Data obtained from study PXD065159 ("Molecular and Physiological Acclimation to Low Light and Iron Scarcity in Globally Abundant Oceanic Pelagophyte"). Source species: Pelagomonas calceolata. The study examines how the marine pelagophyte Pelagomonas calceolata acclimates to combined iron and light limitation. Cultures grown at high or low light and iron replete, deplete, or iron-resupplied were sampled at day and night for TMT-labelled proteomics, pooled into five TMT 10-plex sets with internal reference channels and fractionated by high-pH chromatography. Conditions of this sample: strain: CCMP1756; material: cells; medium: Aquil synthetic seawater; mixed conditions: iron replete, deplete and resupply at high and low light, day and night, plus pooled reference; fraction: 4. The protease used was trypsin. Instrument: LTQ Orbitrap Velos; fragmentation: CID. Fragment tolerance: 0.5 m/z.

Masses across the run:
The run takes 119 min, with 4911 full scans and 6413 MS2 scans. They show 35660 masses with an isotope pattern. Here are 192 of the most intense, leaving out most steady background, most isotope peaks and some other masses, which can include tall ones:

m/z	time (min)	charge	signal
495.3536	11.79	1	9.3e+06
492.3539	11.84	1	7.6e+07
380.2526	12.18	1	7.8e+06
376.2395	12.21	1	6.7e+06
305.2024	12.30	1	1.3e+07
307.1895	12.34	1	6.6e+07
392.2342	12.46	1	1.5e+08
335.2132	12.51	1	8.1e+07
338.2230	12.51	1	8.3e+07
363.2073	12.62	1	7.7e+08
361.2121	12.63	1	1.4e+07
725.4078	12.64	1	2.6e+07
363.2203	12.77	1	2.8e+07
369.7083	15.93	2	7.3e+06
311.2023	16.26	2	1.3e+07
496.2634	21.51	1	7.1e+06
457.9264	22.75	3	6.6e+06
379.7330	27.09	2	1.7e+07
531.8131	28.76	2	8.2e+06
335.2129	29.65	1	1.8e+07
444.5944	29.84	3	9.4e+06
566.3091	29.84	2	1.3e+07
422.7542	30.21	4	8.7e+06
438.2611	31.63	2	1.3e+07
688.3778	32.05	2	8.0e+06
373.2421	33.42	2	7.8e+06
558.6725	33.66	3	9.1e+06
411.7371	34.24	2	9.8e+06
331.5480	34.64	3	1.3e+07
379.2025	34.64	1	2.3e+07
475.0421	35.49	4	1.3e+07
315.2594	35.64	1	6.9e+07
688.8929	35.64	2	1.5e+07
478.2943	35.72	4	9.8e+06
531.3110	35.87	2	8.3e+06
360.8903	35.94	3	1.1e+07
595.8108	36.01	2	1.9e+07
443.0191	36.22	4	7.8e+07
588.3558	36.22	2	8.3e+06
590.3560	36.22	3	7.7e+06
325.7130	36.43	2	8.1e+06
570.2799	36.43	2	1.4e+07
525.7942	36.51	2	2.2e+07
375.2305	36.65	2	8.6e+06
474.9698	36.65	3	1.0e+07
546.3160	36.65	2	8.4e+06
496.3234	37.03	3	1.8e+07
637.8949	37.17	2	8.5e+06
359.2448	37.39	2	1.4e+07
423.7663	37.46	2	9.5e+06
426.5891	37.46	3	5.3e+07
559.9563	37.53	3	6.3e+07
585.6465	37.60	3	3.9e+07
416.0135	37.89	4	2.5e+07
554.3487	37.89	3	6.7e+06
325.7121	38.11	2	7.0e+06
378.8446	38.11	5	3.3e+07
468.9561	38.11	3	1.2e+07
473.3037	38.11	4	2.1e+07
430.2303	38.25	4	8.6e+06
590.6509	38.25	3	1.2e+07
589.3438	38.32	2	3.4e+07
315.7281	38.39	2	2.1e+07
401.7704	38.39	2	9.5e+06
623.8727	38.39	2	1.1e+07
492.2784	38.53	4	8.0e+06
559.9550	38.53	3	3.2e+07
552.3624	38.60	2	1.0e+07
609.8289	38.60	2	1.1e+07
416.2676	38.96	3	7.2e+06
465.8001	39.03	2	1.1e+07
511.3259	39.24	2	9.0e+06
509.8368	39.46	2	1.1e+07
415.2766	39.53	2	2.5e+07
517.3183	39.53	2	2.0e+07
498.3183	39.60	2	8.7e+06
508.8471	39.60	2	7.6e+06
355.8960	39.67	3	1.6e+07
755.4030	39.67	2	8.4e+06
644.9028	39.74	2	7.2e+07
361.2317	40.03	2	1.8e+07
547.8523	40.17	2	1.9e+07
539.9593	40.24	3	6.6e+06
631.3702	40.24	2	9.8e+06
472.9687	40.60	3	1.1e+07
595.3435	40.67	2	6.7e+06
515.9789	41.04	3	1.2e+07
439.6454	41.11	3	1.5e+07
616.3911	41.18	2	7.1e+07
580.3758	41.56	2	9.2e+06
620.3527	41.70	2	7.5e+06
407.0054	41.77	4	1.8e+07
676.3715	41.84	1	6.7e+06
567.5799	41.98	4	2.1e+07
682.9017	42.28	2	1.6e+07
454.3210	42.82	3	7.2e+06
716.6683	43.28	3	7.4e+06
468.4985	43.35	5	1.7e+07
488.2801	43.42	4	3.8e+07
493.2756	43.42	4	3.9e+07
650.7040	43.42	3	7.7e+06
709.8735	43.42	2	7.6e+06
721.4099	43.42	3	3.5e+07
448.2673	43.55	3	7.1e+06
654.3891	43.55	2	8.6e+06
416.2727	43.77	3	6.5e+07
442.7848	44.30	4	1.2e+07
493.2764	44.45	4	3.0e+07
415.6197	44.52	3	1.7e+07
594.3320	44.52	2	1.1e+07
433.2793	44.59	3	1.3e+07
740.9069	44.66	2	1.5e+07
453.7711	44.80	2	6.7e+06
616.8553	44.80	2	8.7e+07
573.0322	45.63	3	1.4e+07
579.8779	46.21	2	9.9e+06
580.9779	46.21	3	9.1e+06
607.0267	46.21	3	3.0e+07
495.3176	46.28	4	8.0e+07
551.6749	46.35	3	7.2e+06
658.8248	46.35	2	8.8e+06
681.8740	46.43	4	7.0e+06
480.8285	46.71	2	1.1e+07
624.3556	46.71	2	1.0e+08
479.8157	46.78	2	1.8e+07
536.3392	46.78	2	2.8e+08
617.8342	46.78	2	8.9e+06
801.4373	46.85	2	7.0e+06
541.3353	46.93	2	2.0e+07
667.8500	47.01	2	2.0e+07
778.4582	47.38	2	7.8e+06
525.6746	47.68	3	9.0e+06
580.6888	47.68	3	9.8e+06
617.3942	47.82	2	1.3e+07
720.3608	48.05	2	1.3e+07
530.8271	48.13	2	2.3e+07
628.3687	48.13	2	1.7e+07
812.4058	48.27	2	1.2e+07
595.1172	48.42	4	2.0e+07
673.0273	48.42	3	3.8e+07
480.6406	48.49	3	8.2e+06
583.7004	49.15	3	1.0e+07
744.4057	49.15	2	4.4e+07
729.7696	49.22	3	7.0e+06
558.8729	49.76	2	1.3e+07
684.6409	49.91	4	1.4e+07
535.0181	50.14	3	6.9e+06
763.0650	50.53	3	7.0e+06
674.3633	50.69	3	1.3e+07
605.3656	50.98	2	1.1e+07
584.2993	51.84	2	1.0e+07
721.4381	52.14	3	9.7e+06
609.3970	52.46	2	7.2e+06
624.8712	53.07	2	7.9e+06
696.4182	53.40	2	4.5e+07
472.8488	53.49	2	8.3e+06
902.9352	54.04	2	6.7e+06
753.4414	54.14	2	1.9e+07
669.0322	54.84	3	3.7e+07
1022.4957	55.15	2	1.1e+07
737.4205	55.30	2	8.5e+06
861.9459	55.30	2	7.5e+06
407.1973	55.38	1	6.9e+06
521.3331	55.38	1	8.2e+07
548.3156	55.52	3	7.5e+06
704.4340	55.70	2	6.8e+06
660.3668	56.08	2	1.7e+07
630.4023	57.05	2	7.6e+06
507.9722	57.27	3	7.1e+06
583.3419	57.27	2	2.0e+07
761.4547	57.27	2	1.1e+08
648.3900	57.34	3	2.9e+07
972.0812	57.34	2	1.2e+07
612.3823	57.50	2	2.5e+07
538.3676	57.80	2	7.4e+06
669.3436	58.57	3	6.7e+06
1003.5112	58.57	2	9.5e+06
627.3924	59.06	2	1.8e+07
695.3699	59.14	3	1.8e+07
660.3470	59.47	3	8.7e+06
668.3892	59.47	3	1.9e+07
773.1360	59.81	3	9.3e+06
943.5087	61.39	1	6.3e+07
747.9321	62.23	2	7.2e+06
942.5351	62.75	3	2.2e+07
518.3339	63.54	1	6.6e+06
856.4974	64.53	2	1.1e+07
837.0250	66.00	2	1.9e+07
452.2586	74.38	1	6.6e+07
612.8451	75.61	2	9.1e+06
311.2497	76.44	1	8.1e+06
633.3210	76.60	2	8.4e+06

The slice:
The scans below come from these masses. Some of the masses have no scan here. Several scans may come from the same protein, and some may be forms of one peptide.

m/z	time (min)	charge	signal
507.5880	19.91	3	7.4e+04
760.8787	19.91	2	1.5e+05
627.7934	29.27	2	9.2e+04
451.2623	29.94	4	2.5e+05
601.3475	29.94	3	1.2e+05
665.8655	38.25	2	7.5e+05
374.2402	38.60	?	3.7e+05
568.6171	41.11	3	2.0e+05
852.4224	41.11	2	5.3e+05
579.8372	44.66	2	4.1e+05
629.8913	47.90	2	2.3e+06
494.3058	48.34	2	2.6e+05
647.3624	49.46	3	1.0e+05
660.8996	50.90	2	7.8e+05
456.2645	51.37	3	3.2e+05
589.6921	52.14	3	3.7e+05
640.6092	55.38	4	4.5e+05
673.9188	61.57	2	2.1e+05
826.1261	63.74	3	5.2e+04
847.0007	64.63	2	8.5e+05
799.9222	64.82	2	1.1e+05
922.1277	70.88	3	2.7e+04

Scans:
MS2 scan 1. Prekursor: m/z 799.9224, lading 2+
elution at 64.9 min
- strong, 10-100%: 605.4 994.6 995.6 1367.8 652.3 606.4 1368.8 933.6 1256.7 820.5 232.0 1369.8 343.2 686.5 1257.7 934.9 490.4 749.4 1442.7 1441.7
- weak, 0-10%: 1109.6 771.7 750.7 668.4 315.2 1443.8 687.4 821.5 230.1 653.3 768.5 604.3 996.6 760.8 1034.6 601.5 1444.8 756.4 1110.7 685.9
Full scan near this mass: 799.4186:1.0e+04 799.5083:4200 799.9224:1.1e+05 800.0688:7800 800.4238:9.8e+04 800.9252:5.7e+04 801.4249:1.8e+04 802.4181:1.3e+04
Best candidate: (tmt)-LFDGSAITFADGR
Confidence in the match: near certain
Alternatives: none in contention
Source protein: peptidylprolyl isomerase (PECAL_1P06030, A0A8J2S3N2)
Interpreted peaks:
m/z 315.2: a1
m/z 343.2: b1
m/z 490.4: b2
m/z 605.4: b3
m/z 606.4: b3 iso1
m/z 749.4: b5
m/z 820.5: b6
m/z 821.5: b6 iso1
m/z 933.6: b7
m/z 994.6: y10
m/z 995.6: y10 iso1
m/z 1034.6: b8
m/z 1109.6: y11
m/z 1110.7: y11 iso1
m/z 1256.7: y12
m/z 1257.7: y12 iso1
m/z 1367.8: b11
m/z 1368.8: b11 iso1

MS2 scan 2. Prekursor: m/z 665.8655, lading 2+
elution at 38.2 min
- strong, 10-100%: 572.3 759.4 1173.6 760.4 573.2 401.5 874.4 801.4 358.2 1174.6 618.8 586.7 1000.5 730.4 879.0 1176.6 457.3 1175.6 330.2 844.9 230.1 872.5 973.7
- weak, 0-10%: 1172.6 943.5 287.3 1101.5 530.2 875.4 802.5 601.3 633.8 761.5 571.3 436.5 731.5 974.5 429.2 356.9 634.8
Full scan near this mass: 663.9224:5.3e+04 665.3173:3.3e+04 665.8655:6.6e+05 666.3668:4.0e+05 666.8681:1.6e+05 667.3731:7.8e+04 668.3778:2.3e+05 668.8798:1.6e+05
Best candidate: (tmt)-GAVDSAAAAGVGR
Confidence in the match: near certain
Alternatives: none in contention
Source protein: NAD-dependent epimerase/dehydratase domain-containing protein (PCAL00307_LOCUS16450, A0A7S4A1T3)
Interpreted peaks:
m/z 287.3: b1
m/z 330.2: a2
m/z 358.2: b2
m/z 429.2: a3
m/z 457.3: b3
m/z 530.2: y6
m/z 572.3: b4
m/z 573.2: b4 iso1
m/z 601.3: y7
m/z 730.4: b6
m/z 731.5: b6 iso1
m/z 759.4: y9
m/z 760.4: y9 iso1
m/z 801.4: b7
m/z 802.5: b7 iso1
m/z 872.5: b8
m/z 874.4: y10
m/z 875.4: y10 iso1
m/z 943.5: b9
m/z 973.7: y11
m/z 974.5: y11 iso1
m/z 1000.5: b10

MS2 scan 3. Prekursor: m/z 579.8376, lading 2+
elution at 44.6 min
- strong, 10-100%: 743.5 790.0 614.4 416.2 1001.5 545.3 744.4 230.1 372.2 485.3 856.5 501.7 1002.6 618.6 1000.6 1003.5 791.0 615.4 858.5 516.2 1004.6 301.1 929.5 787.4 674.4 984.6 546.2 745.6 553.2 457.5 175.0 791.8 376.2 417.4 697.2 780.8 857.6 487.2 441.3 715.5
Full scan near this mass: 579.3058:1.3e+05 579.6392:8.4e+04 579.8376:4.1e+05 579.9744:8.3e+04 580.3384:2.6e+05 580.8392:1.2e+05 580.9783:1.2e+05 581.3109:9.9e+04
Best candidate: (tmt)-AAIEELQR
Confidence in the match: near certain
Alternatives: none in contention
Source protein: Uncharacterized protein (PECAL_2P29620, A0A8J2WXI3)
Interpreted peaks:
m/z 175.0: y1
m/z 301.1: b1
m/z 372.2: b2
m/z 416.2: y3
m/z 417.4: y3 iso1
m/z 485.3: b3
m/z 545.3: y4
m/z 546.2: y4 iso1
m/z 614.4: b4
m/z 615.4: b4 iso1
m/z 674.4: y5
m/z 743.5: b5
m/z 744.4: b5 iso1
m/z 787.4: y6
m/z 856.5: b6
m/z 857.6: b6 iso1
m/z 858.5: y7
m/z 984.6: b7

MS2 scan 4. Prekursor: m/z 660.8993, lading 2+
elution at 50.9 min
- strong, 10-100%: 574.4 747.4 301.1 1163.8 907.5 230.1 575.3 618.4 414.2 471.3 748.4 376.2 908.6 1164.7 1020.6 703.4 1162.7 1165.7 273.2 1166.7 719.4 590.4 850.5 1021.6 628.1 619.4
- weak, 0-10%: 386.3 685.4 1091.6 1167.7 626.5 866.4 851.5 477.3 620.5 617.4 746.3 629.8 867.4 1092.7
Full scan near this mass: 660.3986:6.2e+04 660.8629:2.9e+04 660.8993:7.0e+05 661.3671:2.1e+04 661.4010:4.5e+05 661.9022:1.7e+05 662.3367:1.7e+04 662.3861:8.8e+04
Best candidate: (tmt)-ALGFEPTK(tmt)
Confidence in the match: near certain
Alternatives: none in contention
Source protein: NAD-dependent epimerase/dehydratase domain-containing protein (PCAL00307_LOCUS16450, A0A7S4A1T3)
Interpreted peaks:
m/z 273.2: a1
m/z 301.1: b1
m/z 376.2: y1
m/z 386.3: a2
m/z 414.2: b2
m/z 471.3: b3
m/z 477.3: y2
m/z 574.4: y3
m/z 575.3: y3 iso1
m/z 590.4: a4
m/z 618.4: b4
m/z 619.4: b4 iso1
m/z 685.4: y4-H2O
m/z 703.4: y4
m/z 719.4: a5
m/z 747.4: b5
m/z 748.4: b5 iso1
m/z 850.5: y5
m/z 851.5: y5 iso1
m/z 907.5: y6
m/z 908.6: y6 iso1
m/z 1020.6: y7
m/z 1021.6: y7 iso1

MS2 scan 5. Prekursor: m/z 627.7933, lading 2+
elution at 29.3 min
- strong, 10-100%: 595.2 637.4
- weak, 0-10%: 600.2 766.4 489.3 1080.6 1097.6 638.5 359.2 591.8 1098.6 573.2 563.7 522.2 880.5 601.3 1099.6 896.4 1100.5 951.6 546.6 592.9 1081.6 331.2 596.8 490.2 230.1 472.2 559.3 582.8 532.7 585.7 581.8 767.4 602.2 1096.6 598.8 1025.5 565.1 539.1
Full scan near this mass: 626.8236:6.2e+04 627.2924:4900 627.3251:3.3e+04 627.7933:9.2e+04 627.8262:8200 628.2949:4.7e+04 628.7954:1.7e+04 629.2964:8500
Best candidate: (tmt)-EYDENAER
Confidence in the match: near certain
Alternatives: none in contention
Source protein: Uncharacterized protein (PCAL00307_LOCUS14678, A0A7S3ZZK6)
Interpreted peaks:
m/z 331.2: a1
m/z 359.2: b1
m/z 489.3: y4
m/z 490.2: y4 iso1
m/z 522.2: b2
m/z 600.2: y5-H2O
m/z 637.4: b3
m/z 638.5: b3 iso1
m/z 766.4: b4
m/z 767.4: b4 iso1
m/z 880.5: b5
m/z 896.4: y7
m/z 951.6: b6
m/z 1080.6: b7
m/z 1081.6: b7 iso1

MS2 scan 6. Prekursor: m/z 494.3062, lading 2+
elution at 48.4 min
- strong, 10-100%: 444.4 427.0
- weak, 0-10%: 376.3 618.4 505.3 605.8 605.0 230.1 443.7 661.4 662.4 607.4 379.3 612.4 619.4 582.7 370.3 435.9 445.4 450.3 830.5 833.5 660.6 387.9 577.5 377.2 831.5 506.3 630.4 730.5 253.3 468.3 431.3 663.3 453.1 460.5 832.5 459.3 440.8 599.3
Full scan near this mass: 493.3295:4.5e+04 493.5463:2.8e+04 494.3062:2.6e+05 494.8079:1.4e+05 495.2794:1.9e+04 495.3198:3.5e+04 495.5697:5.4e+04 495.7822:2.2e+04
Best candidate: unknown

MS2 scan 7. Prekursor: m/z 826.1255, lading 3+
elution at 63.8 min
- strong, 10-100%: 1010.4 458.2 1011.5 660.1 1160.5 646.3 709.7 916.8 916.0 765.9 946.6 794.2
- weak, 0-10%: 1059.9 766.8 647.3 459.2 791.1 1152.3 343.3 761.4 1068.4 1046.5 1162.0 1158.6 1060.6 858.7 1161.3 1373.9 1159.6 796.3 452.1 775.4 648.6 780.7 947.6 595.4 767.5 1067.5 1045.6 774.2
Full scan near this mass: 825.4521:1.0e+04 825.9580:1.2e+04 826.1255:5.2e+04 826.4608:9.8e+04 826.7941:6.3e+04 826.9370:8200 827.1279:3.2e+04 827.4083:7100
Best candidate: (tmt)-LDPNK(tmt)YEVLGQDMQVLR
Confidence in the match: near certain
Alternatives: none in contention
Source protein: Altered inheritance of mitochondria protein 24, mitochondrial (PECAL_5P26740, A0A8J2SVI6)
Interpreted peaks:
m/z 343.3: b1
m/z 458.2: b2
m/z 459.2: b2 iso1
m/z 595.4: b6^2
m/z 646.3: y5
m/z 647.3: y5 iso1
m/z 660.1: b7^2
m/z 709.7: b8^2
m/z 761.4: y6
m/z 765.9: b9^2
m/z 794.2: b10^2
m/z 858.7: b11^2
m/z 916.0: b12^2
m/z 946.6: y8
m/z 947.6: y8 iso1
m/z 1010.4: y15^2
m/z 1045.6: b14^2
m/z 1067.5: y16^2
m/z 1158.6: y10
m/z 1159.6: y10 iso1

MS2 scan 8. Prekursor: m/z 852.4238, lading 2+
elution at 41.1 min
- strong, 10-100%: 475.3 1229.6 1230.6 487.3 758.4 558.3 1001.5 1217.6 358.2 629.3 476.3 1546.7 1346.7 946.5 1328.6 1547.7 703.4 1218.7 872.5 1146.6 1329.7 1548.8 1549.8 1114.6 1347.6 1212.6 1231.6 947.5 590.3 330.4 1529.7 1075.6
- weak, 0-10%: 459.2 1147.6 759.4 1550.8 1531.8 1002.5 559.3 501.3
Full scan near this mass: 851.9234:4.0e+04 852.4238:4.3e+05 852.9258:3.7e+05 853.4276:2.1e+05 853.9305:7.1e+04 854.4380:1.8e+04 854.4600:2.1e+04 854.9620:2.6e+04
Best candidate: (tmt)-QEAAENELDVSNR
Confidence in the match: near certain
Alternatives: none in contention
Source protein: NAD-dependent epimerase/dehydratase domain-containing protein (PCAL00307_LOCUS16450, A0A7S4A1T3)
Interpreted peaks:
m/z 330.4: a1
m/z 358.2: b1
m/z 459.2: a2
m/z 475.3: y4
m/z 476.3: y4 iso1
m/z 487.3: b2
m/z 501.3: b7^2
m/z 558.3: b3
m/z 559.3: b3 iso1
m/z 590.3: y5
m/z 629.3: b4
m/z 703.4: y6
m/z 758.4: b5
m/z 759.4: b5 iso1
m/z 872.5: b6
m/z 946.5: y8
m/z 947.5: y8 iso1
m/z 1001.5: b7
m/z 1002.5: b7 iso1
m/z 1075.6: y9
m/z 1114.6: b8
m/z 1146.6: y10
m/z 1147.6: y10 iso1
m/z 1212.6: b9-NH3
m/z 1217.6: y11
m/z 1218.7: y11 iso1
m/z 1229.6: b9
m/z 1230.6: b9 iso1
m/z 1328.6: b10
m/z 1329.7: b10 iso1
m/z 1346.7: y12
m/z 1347.6: y12 iso1
m/z 1529.7: b12

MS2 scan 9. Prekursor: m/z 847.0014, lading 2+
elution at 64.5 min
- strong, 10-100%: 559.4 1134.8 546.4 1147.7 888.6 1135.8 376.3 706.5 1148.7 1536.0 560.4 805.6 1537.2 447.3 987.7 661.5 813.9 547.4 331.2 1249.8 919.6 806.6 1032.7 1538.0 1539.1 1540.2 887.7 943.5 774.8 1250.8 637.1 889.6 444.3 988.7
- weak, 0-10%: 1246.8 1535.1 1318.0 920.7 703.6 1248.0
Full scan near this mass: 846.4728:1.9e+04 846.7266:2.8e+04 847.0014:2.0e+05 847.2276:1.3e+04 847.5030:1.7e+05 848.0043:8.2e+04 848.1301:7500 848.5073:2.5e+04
Best candidate: (tmt)-TIDFVNLDVAK(tmt)
Confidence in the match: near certain
Alternatives: none in contention
Source protein: NAD-dependent epimerase/dehydratase domain-containing protein (PCAL00307_LOCUS16450, A0A7S4A1T3)
Interpreted peaks:
m/z 331.2: b1
m/z 376.3: y1
m/z 444.3: b2
m/z 447.3: y2
m/z 546.4: y3
m/z 547.4: y3 iso1
m/z 559.4: b3
m/z 560.4: b3 iso1
m/z 661.5: y4
m/z 706.5: b4
m/z 805.6: b5
m/z 806.6: b5 iso1
m/z 888.6: y6
m/z 889.6: y6 iso1
m/z 919.6: b6
m/z 920.7: b6 iso1
m/z 987.7: y7
m/z 988.7: y7 iso1
m/z 1032.7: b7
m/z 1134.8: y8
m/z 1135.8: y8 iso1
m/z 1147.7: b8
m/z 1148.7: b8 iso1
m/z 1246.8: b9
m/z 1248.0: b9 iso1
m/z 1249.8: y9
m/z 1250.8: y9 iso1

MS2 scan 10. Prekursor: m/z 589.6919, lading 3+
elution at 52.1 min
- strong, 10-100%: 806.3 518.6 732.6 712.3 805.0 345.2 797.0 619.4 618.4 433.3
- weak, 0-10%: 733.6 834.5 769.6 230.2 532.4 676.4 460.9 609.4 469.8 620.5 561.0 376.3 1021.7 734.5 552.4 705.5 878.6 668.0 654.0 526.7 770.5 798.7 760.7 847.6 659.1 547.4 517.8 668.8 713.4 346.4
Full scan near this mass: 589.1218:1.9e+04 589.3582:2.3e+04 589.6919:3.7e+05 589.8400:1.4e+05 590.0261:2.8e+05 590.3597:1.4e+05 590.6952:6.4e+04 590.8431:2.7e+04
Best candidate: (tmt)-DAFK(tmt)DLSVGK(tmt)
Confidence in the match: near certain
Alternatives: none in contention
Source protein: Uncharacterized protein (PECAL_2P29620, A0A8J2WXI3)
Interpreted peaks:
m/z 345.2: b1
m/z 376.3: y1
m/z 433.3: y2
m/z 460.9: b4^2
m/z 518.6: b5^2
m/z 532.4: y3
m/z 609.4: b7-H2O^2
m/z 618.4: b7^2
m/z 619.4: y4
m/z 620.5: y4 iso1
m/z 676.4: y8^2
m/z 712.3: y9^2
m/z 732.6: y5
m/z 733.6: y5 iso1
m/z 847.6: y6

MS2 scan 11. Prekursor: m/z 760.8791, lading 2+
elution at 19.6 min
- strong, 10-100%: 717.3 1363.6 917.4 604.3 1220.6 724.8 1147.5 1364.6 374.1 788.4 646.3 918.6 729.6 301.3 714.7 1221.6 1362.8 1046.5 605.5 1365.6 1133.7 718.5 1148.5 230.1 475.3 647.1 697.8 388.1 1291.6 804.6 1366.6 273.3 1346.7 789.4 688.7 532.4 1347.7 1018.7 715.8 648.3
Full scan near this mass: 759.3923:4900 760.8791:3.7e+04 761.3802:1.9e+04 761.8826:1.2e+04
Best candidate: (tmt)-ASSGGGAAETEAQR
Confidence in the match: near certain
Alternatives: none in contention
Source protein: GRIP domain-containing protein (PCAL00307_LOCUS17633, A0A7S4A3B2)
Interpreted peaks:
m/z 273.3: a1
m/z 301.3: b1
m/z 374.1: y3
m/z 388.1: b2
m/z 475.3: b3
m/z 532.4: b4
m/z 604.3: y5
m/z 646.3: b6
m/z 717.3: b7
m/z 788.4: b8
m/z 789.4: b8 iso1
m/z 804.6: y7
m/z 917.4: b9
m/z 918.6: b9 iso1
m/z 1018.7: b10
m/z 1046.5: y11
m/z 1133.7: y12
m/z 1147.5: b11
m/z 1148.5: b11 iso1
m/z 1220.6: y13
m/z 1221.6: y13 iso1
m/z 1346.7: b13
m/z 1347.7: b13 iso1

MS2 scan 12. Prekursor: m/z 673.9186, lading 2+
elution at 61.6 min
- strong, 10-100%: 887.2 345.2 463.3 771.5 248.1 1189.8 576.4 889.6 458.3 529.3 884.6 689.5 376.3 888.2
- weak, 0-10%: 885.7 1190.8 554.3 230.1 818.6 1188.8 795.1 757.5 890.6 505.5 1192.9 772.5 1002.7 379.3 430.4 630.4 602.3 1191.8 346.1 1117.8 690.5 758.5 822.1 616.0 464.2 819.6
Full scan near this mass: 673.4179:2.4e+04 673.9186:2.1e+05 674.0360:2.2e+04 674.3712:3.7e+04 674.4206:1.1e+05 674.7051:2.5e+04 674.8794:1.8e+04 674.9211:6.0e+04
Best candidate: (tmt)-DIAELISK(tmt)
Confidence in the match: near certain
Alternatives: none in contention
Source protein: NAD-dependent epimerase/dehydratase domain-containing protein (PCAL00307_LOCUS16450, A0A7S4A1T3)
Interpreted peaks:
m/z 345.2: b1
m/z 376.3: y1
m/z 430.4: a2
m/z 458.3: b2
m/z 463.3: y2
m/z 464.2: y2 iso1
m/z 529.3: b3
m/z 576.4: y3
m/z 630.4: a4
m/z 689.5: y4
m/z 690.5: y4 iso1
m/z 771.5: b5
m/z 772.5: b5 iso1
m/z 818.6: y5
m/z 819.6: y5 iso1
m/z 884.6: b6
m/z 889.6: y6
m/z 890.6: y6 iso1
m/z 1002.7: y7

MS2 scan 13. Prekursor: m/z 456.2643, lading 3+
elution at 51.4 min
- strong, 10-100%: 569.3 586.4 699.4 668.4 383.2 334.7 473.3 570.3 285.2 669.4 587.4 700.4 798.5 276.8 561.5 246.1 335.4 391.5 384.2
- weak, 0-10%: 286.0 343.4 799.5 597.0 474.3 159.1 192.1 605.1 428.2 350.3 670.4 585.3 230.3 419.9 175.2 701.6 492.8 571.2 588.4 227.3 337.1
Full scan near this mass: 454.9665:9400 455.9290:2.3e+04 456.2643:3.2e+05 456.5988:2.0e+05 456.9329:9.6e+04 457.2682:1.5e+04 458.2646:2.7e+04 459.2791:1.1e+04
Best candidate: (tmt)-AGDLIVWHAR
Confidence in the match: near certain
Alternatives: none in contention
Source protein: Phytanoyl-CoA dioxygenase (PCAL00307_LOCUS15302, A0A7S4EA30)
Interpreted peaks:
m/z 159.1: Imm-W
m/z 175.2: y1
m/z 192.1: y3^2
m/z 246.1: y2
m/z 285.2: y4^2
m/z 334.7: y5^2
m/z 383.2: y3
m/z 384.2: y3 iso1
m/z 391.5: y6^2
m/z 473.3: b3
m/z 474.3: b3 iso1
m/z 492.8: b7^2
m/z 561.5: b8^2
m/z 569.3: y4
m/z 570.3: y4 iso1
m/z 586.4: b4
m/z 587.4: b4 iso1
m/z 597.0: b9^2
m/z 668.4: y5
m/z 669.4: y5 iso1
m/z 699.4: b5
m/z 700.4: b5 iso1
m/z 798.5: b6
m/z 799.5: b6 iso1

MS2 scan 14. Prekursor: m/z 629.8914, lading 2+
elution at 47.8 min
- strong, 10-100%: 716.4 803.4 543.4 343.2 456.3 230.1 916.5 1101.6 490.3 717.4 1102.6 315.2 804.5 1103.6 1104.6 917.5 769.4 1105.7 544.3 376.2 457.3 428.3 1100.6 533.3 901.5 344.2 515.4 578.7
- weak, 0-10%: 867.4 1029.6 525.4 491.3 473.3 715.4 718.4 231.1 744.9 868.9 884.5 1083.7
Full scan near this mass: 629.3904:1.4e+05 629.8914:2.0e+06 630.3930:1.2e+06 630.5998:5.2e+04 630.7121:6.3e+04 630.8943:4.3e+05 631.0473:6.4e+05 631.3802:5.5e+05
Best candidate: (tmt)-LLSPENK(tmt)
Confidence in the match: near certain
Alternatives: none in contention
Source protein: Phosphoglycolate phosphatase (PCAL00307_LOCUS7324, A0A7S4E5V2)
Interpreted peaks:
m/z 315.2: a1
m/z 343.2: b1
m/z 376.2: y1
m/z 428.3: a2
m/z 456.3: b2
m/z 457.3: b2 iso1
m/z 473.3: y2-NH3
m/z 490.3: y2
m/z 491.3: y2 iso1
m/z 515.4: a3
m/z 525.4: b3-H2O
m/z 543.4: b3
m/z 544.3: b3 iso1
m/z 716.4: y4
m/z 717.4: y4 iso1
m/z 769.4: b5
m/z 803.4: y5
m/z 804.5: y5 iso1
m/z 916.5: y6
m/z 917.5: y6 iso1

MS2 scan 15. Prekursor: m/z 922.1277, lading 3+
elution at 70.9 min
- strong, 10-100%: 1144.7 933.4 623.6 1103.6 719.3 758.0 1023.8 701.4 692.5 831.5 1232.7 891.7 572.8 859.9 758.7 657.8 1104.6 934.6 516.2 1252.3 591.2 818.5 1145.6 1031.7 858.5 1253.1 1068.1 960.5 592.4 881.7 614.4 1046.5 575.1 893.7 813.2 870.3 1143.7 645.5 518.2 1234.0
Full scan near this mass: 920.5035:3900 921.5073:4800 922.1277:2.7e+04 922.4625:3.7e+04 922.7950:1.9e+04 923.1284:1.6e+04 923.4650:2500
Best candidate: (tmt)-ADTAGSVEAITSSLEGLDVQDDVSR
Confidence in the match: near certain
Alternatives: none in contention
Source protein: Translation initiation factor IF-2, chloroplastic (PECAL_3P20530, A0A8J2SKJ2)
Interpreted peaks:
m/z 591.2: y5
m/z 645.5: b5
m/z 719.3: y6
m/z 758.0: b14-H2O^2
m/z 818.5: y7
m/z 831.5: b7 or b15^2
m/z 858.5: y16-H2O^2
m/z 859.9: b16^2
m/z 933.4: y8
m/z 934.6: y8 iso1
m/z 960.5: b8
m/z 1023.8: b19^2
m/z 1031.7: b9
m/z 1046.5: y9
m/z 1103.6: y10
m/z 1104.6: y10 iso1
m/z 1144.7: b10
m/z 1145.6: b10 iso1
m/z 1232.7: y11
m/z 1252.3: b23^2

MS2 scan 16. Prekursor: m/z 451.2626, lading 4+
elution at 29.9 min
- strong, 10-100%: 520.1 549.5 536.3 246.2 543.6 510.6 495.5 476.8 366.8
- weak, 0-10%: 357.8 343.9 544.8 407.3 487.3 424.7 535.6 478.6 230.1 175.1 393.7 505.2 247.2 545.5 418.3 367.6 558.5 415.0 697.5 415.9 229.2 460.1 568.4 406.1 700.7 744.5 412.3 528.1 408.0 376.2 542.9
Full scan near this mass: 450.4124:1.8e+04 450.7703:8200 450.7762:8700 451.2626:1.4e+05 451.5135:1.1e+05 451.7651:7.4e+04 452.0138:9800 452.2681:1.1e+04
Best candidate: (tmt)-RAQEVAADK(tmt)EAR
Confidence in the match: near certain
Alternatives: none in contention
Source protein: NAD-dependent epimerase/dehydratase domain-containing protein (PCAL00307_LOCUS16450, A0A7S4A1T3)
Interpreted peaks:
m/z 175.1: y1
m/z 246.2: y2
m/z 366.8: y4^2
m/z 476.8: b9^3
m/z 495.5: y7^2
m/z 520.1: b10^3
m/z 543.6: b11^3
m/z 568.4: b3-NH3
m/z 697.5: b4-NH3

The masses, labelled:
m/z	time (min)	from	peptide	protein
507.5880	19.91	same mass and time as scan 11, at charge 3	(tmt)-ASSGGGAAETEAQR	GRIP domain-containing protein (A0A7S4A3B2)
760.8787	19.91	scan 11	(tmt)-ASSGGGAAETEAQR	GRIP domain-containing protein (A0A7S4A3B2)
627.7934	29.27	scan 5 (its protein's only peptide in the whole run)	(tmt)-EYDENAER	Uncharacterized protein (A0A7S3ZZK6) (rests on one peptide)
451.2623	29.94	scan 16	(tmt)-RAQEVAADK(tmt)EAR	NAD-dependent epimerase/dehydratase domain-containing protein (A0A7S4A1T3)
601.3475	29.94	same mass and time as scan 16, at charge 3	(tmt)-RAQEVAADK(tmt)EAR	NAD-dependent epimerase/dehydratase domain-containing protein (A0A7S4A1T3)
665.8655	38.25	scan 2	(tmt)-GAVDSAAAAGVGR	NAD-dependent epimerase/dehydratase domain-containing protein (A0A7S4A1T3)
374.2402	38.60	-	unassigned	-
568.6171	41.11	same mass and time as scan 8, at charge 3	(tmt)-QEAAENELDVSNR	NAD-dependent epimerase/dehydratase domain-containing protein (A0A7S4A1T3)
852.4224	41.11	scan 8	(tmt)-QEAAENELDVSNR	NAD-dependent epimerase/dehydratase domain-containing protein (A0A7S4A1T3)
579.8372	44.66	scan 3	(tmt)-AAIEELQR	Uncharacterized protein (A0A8J2WXI3)
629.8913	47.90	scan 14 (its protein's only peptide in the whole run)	(tmt)-LLSPENK(tmt)	Phosphoglycolate phosphatase (A0A7S4E5V2) (rests on one peptide)
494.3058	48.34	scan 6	unassigned	-
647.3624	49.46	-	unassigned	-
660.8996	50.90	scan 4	(tmt)-ALGFEPTK(tmt)	NAD-dependent epimerase/dehydratase domain-containing protein (A0A7S4A1T3)
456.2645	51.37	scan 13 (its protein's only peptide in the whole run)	(tmt)-AGDLIVWHAR	Phytanoyl-CoA dioxygenase (A0A7S4EA30) (rests on one peptide)
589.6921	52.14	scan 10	(tmt)-DAFK(tmt)DLSVGK(tmt)	Uncharacterized protein (A0A8J2WXI3)
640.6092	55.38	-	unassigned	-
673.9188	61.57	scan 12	(tmt)-DIAELISK(tmt)	NAD-dependent epimerase/dehydratase domain-containing protein (A0A7S4A1T3)
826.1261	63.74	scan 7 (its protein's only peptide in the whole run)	(tmt)-LDPNK(tmt)YEVLGQDMQVLR	Altered inheritance of mitochondria protein 24, mitochondrial (A0A8J2SVI6) (rests on one peptide)
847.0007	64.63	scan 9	(tmt)-TIDFVNLDVAK(tmt)	NAD-dependent epimerase/dehydratase domain-containing protein (A0A7S4A1T3)
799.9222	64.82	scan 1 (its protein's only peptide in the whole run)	(tmt)-LFDGSAITFADGR	peptidylprolyl isomerase (A0A8J2S3N2) (rests on one peptide)
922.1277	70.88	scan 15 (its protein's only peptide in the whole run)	(tmt)-ADTAGSVEAITSSLEGLDVQDDVSR	Translation initiation factor IF-2, chloroplastic (A0A8J2SKJ2) (rests on one peptide)

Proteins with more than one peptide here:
- Scans 2, 4, 8, 9, 12 and 16: 6 peptides of NAD-dependent epimerase/dehydratase domain-containing protein (PCAL00307_LOCUS16450, A0A7S4A1T3). These scans cover residues 106-116, 345-352, 366-378, 382-389 and 424-448 of its 448 residues.
- Scans 3 and 10: 2 peptides of Uncharacterized protein (PECAL_2P29620, A0A8J2WXI3). These scans cover residues 88-97 and 689-696 of its 1077 residues.